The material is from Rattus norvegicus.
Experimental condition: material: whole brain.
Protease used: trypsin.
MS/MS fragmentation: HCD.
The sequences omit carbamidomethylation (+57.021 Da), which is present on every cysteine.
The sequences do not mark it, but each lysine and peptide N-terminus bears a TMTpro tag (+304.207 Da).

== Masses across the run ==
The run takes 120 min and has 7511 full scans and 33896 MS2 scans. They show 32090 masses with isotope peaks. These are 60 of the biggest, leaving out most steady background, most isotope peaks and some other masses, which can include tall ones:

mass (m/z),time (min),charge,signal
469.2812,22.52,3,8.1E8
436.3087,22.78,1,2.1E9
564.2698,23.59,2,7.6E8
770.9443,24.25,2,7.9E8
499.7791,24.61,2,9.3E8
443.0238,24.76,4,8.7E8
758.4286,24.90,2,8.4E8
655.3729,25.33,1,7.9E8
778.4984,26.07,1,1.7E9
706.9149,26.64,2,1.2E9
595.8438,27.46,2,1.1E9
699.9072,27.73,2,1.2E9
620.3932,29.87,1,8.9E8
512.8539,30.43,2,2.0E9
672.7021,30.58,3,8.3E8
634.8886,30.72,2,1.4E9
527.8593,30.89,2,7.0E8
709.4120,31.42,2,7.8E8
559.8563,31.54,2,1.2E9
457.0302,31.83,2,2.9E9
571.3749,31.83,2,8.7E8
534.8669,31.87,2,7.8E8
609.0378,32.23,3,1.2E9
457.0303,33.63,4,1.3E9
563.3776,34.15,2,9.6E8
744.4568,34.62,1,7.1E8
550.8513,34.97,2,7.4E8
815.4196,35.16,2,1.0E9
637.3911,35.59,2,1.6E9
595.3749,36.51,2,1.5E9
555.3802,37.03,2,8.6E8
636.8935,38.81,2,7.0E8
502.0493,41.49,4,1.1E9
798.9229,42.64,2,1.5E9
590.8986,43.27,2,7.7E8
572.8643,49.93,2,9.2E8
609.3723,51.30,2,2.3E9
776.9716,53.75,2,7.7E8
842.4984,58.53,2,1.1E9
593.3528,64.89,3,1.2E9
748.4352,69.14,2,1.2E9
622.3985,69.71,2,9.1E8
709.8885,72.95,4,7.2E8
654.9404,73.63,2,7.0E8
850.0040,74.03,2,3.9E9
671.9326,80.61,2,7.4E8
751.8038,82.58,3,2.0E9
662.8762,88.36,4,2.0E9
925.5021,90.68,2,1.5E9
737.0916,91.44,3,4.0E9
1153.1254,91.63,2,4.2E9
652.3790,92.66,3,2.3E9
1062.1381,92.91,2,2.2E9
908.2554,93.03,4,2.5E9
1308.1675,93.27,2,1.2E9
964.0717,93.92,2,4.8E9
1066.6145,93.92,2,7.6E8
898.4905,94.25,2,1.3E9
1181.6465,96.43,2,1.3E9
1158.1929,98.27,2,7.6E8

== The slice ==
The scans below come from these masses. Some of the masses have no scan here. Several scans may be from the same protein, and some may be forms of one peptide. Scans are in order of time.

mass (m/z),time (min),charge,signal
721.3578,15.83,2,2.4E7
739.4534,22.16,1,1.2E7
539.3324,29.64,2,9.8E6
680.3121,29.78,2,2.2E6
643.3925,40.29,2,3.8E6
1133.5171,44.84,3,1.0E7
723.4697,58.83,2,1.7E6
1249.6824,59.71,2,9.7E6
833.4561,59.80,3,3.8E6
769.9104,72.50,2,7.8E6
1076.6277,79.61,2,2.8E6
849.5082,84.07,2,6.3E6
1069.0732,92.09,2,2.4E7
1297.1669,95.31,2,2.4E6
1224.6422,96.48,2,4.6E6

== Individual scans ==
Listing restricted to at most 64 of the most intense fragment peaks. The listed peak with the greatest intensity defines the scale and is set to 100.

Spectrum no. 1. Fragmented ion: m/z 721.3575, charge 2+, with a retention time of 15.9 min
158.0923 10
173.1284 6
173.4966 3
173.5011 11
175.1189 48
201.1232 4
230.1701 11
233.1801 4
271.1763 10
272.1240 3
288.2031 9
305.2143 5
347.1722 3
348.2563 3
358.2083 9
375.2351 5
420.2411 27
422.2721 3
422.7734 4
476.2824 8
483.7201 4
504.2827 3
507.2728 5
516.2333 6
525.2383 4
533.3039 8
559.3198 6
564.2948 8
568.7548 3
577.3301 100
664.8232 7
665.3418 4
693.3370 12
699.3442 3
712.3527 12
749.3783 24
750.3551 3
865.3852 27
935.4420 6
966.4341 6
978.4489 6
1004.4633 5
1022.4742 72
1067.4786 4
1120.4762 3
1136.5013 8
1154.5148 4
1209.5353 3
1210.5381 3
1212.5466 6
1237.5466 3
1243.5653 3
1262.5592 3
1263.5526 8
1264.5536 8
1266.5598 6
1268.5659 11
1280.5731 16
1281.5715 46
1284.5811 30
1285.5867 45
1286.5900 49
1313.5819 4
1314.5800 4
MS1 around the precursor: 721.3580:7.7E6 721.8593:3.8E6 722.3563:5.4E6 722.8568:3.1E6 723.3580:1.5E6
Best candidate: DSGEGDTTSLR
Confidence in the match: 99%
Lower-ranked matches: none close
Annotated peaks:
577.33  y5
1022.47  y10
175.12  y1
865.39  b6
420.24  b1
749.38  y7
693.34  b4
712.35  precursor-H2O²⁺
158.09  y1-NH3
271.18  y2-NH3
358.21  y3-NH3
288.20  y2
1136.50  b9-H2O
476.28  y4
564.29  b3
966.43  b7
559.32  y5-H2O
173.13  internal SL-CO
935.44  y9
507.27  b2
305.21  cleaved tag
1004.46  y10-H2O
375.24  y3
201.12  internal SL
665.34  a4
1154.51  b9
1067.48  b8
750.36  b5

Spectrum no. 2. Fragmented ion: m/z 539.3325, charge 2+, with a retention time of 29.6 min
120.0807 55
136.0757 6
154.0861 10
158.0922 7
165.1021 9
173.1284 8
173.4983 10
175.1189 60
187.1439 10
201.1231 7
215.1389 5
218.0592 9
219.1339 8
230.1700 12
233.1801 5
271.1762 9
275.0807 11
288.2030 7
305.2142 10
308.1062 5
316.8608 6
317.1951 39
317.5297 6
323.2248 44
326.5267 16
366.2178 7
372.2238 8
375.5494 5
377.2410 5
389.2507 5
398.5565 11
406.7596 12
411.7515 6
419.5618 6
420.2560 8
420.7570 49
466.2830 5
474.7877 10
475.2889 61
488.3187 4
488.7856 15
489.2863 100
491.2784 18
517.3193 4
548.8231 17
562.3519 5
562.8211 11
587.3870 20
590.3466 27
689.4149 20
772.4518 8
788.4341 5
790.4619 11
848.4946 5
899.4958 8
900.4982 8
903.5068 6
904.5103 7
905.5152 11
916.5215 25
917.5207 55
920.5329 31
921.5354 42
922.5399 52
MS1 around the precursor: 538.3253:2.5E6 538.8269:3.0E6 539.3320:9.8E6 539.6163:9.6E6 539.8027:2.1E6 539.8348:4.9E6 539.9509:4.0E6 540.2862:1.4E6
Best candidate: GEVVTIR
Confidence in the match: 75%
Lower-ranked matches: none close
Annotated peaks:
175.12  y1
590.35  b3
689.41  b4
587.39  y5
491.28  b2
790.46  b5
305.21  cleaved tag
271.18  y2-NH3
372.22  y3-NH3
772.45  b5-H2O
288.20  y2
158.09  y1-NH3
389.25  y3
562.35  a3
488.32  y4

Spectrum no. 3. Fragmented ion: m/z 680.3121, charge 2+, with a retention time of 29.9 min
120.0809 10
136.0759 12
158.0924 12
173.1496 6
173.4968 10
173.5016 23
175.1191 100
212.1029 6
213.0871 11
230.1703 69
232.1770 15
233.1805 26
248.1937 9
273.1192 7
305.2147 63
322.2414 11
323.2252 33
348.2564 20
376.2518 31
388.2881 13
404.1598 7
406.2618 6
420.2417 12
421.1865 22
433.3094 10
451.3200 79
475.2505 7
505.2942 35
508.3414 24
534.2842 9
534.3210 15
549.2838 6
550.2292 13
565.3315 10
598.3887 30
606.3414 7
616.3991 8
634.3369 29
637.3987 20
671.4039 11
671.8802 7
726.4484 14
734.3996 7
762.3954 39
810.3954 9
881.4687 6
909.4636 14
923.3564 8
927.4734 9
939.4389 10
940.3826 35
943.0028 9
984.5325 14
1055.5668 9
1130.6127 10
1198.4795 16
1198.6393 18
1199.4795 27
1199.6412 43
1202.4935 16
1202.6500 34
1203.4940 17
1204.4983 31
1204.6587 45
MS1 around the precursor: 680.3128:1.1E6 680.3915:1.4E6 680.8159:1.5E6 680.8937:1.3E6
Best candidate: DNFEEMDR
Confidence in the match: 95%
Lower-ranked matches: none close
Annotated peaks:
175.12  y1
305.21  cleaved tag
940.38  y7
421.19  y3
550.23  y4
158.09  y1-NH3
420.24  b1
939.44  b5
120.08  immonium F
810.40  b4
534.28  b2
923.36  y7-NH3
273.12  y2-NH3
404.16  y3-NH3

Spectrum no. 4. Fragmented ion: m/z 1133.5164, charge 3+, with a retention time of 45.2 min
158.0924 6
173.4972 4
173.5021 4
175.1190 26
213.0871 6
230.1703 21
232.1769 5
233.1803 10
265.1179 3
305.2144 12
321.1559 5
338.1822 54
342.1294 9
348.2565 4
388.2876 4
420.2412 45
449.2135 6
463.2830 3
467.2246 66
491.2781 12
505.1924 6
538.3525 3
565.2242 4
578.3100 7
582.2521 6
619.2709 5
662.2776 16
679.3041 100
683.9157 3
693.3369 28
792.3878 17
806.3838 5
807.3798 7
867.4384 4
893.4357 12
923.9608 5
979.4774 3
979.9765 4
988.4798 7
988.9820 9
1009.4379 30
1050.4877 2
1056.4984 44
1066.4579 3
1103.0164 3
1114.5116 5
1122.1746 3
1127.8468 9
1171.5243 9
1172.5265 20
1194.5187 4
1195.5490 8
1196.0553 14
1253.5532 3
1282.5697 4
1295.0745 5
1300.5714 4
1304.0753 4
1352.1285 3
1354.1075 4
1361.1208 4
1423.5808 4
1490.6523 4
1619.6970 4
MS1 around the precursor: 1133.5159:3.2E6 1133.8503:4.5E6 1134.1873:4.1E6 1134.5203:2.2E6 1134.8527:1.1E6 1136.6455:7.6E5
Best candidate: DASDNSDGQNDENKEDYTIPDEYR
Confidence in the match: 99%
Lower-ranked matches: none close
Annotated peaks:
679.30  y5
467.22  y3
338.18  y2
420.24  b1
1056.50  y8
1009.44  b7
693.34  b4
175.12  y1
792.39  y6
662.28  y5-NH3
1196.06  y17²⁺+i
491.28  b2
893.44  y7
305.21  cleaved tag
988.98  y13²⁺+i
1171.52  y9
1127.85  precursor-NH3³⁺
342.13  internal PDE
1195.55  y17²⁺
807.38  b5
988.48  y13²⁺
578.31  b3
213.09  internal PD
449.21  y3-H2O
158.09  y1-NH3
505.19  internal PDEY
582.25  y4
923.96  y12²⁺
1295.07  b18-H2O²⁺
321.16  y2-NH3
1114.51  b15²⁺
1194.52  b9
1423.58  b11
979.98  y13-NH3²⁺
1300.57  y10
1304.08  b18²⁺
565.22  y4-NH3
1253.55  b17²⁺
463.28  a2
265.12  internal YT
979.48  y13-H2O²⁺
1103.02  y15²⁺
1066.46  b8

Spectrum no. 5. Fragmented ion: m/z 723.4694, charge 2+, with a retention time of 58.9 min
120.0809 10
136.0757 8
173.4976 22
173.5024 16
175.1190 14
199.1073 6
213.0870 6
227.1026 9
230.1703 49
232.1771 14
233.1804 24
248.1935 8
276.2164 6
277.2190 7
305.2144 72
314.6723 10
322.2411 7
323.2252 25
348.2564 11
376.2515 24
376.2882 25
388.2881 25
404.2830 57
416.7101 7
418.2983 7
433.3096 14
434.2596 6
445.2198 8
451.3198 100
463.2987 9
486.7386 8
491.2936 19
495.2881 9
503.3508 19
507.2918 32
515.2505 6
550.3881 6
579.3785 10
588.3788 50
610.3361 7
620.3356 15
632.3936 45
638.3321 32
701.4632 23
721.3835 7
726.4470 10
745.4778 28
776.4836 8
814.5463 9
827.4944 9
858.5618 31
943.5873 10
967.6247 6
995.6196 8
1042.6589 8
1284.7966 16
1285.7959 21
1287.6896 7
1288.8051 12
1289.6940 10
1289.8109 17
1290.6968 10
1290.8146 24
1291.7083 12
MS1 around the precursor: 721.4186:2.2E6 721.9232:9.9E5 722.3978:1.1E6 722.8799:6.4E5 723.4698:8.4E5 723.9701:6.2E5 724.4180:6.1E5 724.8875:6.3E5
Best candidate: VVELLHK
Confidence in the match: 70%
Lower-ranked matches: VVEILHK (30%)
Annotated peaks for the first candidate:
451.32  y1
305.21  cleaved tag
404.28  b1
588.38  y2
632.39  b3
858.56  b5
745.48  b4
376.29  a1
701.46  y3
503.35  b2
433.31  y1-H2O
943.59  y5
814.55  y4
995.62  b6
1042.66  y6
967.62  a6

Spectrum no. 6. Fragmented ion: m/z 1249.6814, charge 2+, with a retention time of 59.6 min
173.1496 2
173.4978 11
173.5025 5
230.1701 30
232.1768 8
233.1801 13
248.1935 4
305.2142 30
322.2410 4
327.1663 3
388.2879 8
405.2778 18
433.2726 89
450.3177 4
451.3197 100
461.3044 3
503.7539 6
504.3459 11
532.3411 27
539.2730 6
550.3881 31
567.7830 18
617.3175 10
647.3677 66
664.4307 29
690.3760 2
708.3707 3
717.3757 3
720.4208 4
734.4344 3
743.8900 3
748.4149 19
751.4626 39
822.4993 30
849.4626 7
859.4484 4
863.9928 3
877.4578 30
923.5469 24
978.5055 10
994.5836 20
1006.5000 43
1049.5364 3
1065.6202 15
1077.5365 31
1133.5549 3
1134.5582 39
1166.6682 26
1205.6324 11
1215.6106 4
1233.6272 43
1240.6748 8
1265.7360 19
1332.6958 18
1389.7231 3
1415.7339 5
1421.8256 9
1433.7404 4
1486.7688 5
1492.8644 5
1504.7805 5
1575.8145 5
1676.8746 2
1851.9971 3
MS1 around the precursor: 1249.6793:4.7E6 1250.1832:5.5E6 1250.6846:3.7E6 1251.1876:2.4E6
Best candidate: QVDTEEAGVVTAATASNVK
Confidence in the match: 99%
Lower-ranked matches: none close
Annotated peaks:
451.32  y1
433.27  b1
647.37  b3
1233.63  b9
1006.50  b6
751.46  y4
1134.56  b8
1077.54  b7
550.39  y2
822.50  y5
305.21  cleaved tag
877.46  b5
664.43  y3
532.34  b2
1166.67  y9
923.55  y6
994.58  y7
748.41  b4
1265.74  y10
405.28  a1
1332.70  b10
1065.62  y8
1205.63  a9
504.35  a2
978.51  a6
1421.83  y12
1240.67  precursor-H2O²⁺
849.46  a5
1486.77  b12-H2O
1504.78  b12
1575.81  b13
1415.73  b11-H2O
1492.86  y13
1215.61  b9-H2O
720.42  a4
859.45  b5-H2O
1433.74  b11
734.43  y4-NH3
1049.54  a7
1852.00  y16
1676.87  b14

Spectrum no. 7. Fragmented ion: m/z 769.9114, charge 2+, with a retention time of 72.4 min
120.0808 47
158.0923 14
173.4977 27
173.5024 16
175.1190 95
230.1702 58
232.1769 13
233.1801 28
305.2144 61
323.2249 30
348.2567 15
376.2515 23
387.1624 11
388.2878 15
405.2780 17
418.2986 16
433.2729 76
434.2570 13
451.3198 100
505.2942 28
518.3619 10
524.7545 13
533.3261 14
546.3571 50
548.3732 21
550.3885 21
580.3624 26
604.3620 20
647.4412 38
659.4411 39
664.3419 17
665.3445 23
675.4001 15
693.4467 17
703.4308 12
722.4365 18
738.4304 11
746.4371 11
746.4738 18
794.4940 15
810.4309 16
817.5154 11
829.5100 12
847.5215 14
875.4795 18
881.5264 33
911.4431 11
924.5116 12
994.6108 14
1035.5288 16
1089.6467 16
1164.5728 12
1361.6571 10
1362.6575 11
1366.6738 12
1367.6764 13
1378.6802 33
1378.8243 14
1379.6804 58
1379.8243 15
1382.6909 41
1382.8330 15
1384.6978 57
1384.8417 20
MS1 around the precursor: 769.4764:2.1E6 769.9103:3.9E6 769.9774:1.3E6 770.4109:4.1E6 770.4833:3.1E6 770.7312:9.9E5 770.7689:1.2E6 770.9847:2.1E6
Best candidate: AEVAAEFLNDR
Confidence in the match: 99%
Lower-ranked matches: none close
Annotated peaks:
175.12  y1
305.21  cleaved tag
120.08  immonium F
505.29  b2
376.25  b1
604.36  b3
875.48  b6
664.34  y5
675.40  b4
348.26  a1
158.09  y1-NH3
387.16  y3-NH3
746.44  b5
Likely co-fragmented peptide: QLLSTLEK, charge 2, m/z 770.48; its peaks: y1 451.32, b2 546.36, y2 580.36, b3 659.44, y3 693.45, b4 746.47, y4 794.49, b5 847.52, y5 881.53, y6 994.61, b7 1089.65

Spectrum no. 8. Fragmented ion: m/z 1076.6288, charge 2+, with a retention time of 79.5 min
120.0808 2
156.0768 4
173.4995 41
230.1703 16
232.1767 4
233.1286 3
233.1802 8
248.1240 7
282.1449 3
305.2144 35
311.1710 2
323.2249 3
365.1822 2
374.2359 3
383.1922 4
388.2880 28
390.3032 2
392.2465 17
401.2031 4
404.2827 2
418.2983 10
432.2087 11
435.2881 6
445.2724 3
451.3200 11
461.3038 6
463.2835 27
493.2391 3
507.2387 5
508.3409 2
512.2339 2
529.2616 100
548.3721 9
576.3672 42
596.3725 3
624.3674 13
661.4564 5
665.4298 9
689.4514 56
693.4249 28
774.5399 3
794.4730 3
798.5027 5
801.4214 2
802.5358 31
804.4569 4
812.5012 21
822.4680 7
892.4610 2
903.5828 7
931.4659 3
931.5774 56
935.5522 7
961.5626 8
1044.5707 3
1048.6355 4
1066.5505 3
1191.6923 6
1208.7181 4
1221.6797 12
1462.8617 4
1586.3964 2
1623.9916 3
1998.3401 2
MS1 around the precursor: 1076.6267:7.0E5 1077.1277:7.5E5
Best candidate: SALIIEQRELEDK
Confidence in the match: 98%
Lower-ranked matches: none close
Annotated peaks:
689.45  b4
931.58  b6
576.37  b3
305.21  cleaved tag
802.54  b5
463.28  b2
392.25  b1
1221.68  y7
451.32  y1
548.37  a3
903.58  a6
435.29  a2
661.46  a4
445.27  b2-H2O
774.54  a5

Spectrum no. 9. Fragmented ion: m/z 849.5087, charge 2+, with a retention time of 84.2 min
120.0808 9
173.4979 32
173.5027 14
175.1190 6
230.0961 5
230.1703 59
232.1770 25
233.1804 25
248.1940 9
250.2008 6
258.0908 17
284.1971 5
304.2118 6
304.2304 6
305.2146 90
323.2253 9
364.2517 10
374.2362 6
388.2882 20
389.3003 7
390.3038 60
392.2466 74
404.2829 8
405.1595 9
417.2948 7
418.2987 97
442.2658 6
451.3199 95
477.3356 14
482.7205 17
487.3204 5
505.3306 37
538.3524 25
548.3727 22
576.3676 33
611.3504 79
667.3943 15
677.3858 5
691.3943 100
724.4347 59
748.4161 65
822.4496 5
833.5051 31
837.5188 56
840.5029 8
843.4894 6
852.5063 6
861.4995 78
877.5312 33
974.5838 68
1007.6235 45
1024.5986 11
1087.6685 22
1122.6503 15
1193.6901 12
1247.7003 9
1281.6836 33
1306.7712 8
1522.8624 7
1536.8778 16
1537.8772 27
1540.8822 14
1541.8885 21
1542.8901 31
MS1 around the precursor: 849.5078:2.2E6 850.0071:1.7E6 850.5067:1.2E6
Best candidate: SLADGILLCK
Confidence in the match: 99%
Lower-ranked matches: none close
Annotated peaks:
691.39  b4
451.32  y1
305.21  cleaved tag
611.35  y2
861.50  b6
392.25  b1
974.58  b7
748.42  b5
724.43  y3
837.52  y4
1007.62  y6
505.33  b2
576.37  b3
833.51  a6
548.37  a3
1087.67  b8
1122.65  y7
477.34  a2
1193.69  y8
364.25  a1
1247.70  b9
840.50  precursor-H2O²⁺
1306.77  y9
843.49  b6-H2O
284.20  internal GIL
487.32  b2-H2O
Likely co-fragmented peptide: IPCFPIESK, charge 2, m/z 849.99; its peaks: y2 538.35, y3 667.39, b4 822.45, y5 877.53, y6 1024.60, y8 1281.68

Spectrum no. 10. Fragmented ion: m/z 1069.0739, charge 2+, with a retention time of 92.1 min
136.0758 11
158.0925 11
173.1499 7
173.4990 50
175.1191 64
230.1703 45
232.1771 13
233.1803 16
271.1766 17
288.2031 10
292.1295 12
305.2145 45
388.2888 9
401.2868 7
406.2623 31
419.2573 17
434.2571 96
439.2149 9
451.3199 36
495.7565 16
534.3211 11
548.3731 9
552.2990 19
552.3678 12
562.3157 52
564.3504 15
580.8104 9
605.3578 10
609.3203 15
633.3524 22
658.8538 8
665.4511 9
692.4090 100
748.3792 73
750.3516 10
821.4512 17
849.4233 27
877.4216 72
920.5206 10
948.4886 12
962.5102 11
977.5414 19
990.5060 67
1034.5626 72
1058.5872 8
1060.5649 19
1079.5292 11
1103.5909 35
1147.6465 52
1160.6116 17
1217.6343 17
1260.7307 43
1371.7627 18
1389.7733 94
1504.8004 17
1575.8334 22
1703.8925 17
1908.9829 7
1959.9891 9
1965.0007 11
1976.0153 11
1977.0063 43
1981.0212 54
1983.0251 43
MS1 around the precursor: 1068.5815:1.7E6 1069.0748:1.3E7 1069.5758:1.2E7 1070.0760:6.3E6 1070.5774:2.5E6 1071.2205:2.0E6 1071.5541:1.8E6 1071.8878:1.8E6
Best candidate: EQADELLGGVEGAYILR
Confidence in the match: 99%
Lower-ranked matches: none close
Annotated peaks:
692.41  y6
434.26  b1
1389.77  y13
748.38  b4
877.42  b5
1034.56  y10
990.51  b6
175.12  y1
562.32  b2
1147.65  y11
305.21  cleaved tag
1260.73  y12
1103.59  b7
406.26  a1
849.42  a5
633.35  b3
1575.83  y15
1060.56  precursor-NH3²⁺
977.54  y9
1371.76  y13-H2O
1504.80  y14
271.18  y2-NH3
1160.61  b8
1217.63  b9
1703.89  y16
821.45  y7
564.35  y4
292.13  internal GAY
962.51  a6
534.32  a2
158.09  y1-NH3
136.08  immonium Y
288.20  y2
920.52  y8
605.36  a3
401.29  y3

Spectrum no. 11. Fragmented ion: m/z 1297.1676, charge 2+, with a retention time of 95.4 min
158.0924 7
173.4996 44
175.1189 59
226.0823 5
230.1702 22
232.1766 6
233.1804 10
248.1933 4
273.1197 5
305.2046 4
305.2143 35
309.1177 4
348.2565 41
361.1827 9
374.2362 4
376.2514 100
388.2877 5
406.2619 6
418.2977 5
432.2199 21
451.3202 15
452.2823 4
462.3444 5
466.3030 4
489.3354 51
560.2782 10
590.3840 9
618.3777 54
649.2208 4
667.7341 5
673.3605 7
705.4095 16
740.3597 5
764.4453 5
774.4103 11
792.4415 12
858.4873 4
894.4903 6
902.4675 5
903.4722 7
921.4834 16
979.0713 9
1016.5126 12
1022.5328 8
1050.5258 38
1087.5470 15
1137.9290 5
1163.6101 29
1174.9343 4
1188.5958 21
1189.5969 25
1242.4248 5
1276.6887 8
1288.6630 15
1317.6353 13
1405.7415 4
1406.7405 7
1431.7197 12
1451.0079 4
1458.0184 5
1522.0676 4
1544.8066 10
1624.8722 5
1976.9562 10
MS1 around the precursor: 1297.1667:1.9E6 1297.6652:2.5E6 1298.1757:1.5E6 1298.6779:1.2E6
Best candidate: ALESSEELLETANQTLQAADR
Confidence in the match: 99%
Lower-ranked matches: none close
Annotated peaks:
376.25  b1
175.12  y1
618.38  b3
489.34  b2
348.26  a1
1050.53  b7
305.21  cleaved tag
1163.61  b8
1189.60  y11+i
432.22  y4
1188.60  y11
921.48  b6
705.41  b4
1288.66  precursor-NH3²⁺
1087.55  y10
1317.64  y12
792.44  b5
1016.51  y9
774.41  y7
560.28  y5
361.18  y3
590.38  a3
1276.69  b9
1022.53  a7
158.09  y1-NH3
1406.74  b10+i
673.36  y6
903.47  b6-H2O
764.45  a5
273.12  y2-NH3
902.47  y8
1405.74  b10

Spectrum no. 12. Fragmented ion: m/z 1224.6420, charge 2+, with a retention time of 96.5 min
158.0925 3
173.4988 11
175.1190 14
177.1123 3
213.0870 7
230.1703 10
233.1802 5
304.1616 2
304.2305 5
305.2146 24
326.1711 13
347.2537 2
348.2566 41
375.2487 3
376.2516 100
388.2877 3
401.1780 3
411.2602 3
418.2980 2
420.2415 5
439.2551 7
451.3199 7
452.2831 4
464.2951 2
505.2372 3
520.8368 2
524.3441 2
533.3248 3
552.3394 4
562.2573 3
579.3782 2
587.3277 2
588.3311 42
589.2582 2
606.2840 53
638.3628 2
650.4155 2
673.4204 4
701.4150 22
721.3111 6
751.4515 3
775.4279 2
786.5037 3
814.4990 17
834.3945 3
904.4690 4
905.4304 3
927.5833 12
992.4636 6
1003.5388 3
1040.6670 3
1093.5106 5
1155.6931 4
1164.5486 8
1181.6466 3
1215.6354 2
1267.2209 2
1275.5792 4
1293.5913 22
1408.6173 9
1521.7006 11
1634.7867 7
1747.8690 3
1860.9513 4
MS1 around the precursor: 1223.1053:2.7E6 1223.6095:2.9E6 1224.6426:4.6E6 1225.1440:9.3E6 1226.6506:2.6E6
Best candidate: APDIILLDEATSALDTSNER
Confidence in the match: 99%
Lower-ranked matches: none close
Annotated peaks:
376.25  b1
606.28  y5
588.33  b3
348.26  a1
305.21  cleaved tag
1293.59  y12
701.42  b4
814.50  b5
175.12  y1
326.17  internal PDI
927.58  b6
1521.70  y14
1408.62  y13
1164.55  y11
213.09  internal PD
439.26  internal PDII
1634.79  y15
721.31  y6
992.46  y9
1093.51  y10
1155.69  b8
1275.58  y12-H2O
673.42  a4
552.34  internal PDIIL
1860.95  y17
1040.67  b7
401.18  y3-NH3
505.24  y4
1747.87  y16
834.39  y7
786.50  a5
158.09  y1-NH3
905.43  y8
304.16  y2
1215.64  precursor-H2O²⁺
589.26  y5-NH3

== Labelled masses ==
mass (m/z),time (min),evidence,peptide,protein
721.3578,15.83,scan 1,DSGEGDTTSLR,Ank1
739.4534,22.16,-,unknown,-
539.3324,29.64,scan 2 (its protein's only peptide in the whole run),GEVVTIR (uncertain),"Tmed8, if the peptide is right (rests on one peptide)"
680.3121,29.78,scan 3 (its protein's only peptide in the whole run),DNFEEMDR,Tubg2 (rests on one peptide)
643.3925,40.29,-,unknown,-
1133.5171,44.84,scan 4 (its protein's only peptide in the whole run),DASDNSDGQNDENKEDYTIPDEYR,Matr3 (rests on one peptide)
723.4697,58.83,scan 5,VVELLHK (I or L uncertain),Ank1
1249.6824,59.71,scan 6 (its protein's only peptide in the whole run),QVDTEEAGVVTAATASNVK,Psip1 (rests on one peptide)
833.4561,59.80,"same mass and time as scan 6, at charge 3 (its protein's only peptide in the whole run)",QVDTEEAGVVTAATASNVK,Psip1 (rests on one peptide)
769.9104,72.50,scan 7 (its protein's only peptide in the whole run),AEVAAEFLNDR,Uba3 (rests on one peptide)
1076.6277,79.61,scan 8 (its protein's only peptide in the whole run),SALIIEQRELEDK,Shroom2 (rests on one peptide)
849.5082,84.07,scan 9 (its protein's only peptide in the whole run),SLADGILLCK,Pls1 (rests on one peptide)
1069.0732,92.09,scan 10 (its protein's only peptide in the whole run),EQADELLGGVEGAYILR,Chn2 (rests on one peptide)
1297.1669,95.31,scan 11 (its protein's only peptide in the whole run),ALESSEELLETANQTLQAADR,Fsd1 (rests on one peptide)
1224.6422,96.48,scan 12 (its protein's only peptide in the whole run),APDIILLDEATSALDTSNER,Abcb6 (rests on one peptide)

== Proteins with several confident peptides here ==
- Scans 1 and 5: 2 peptides of Ankyrin 1 (Ank1, A0A8I6GAS7). These scans cover residues 65-71 and 1165-1175 of its 1895 residues.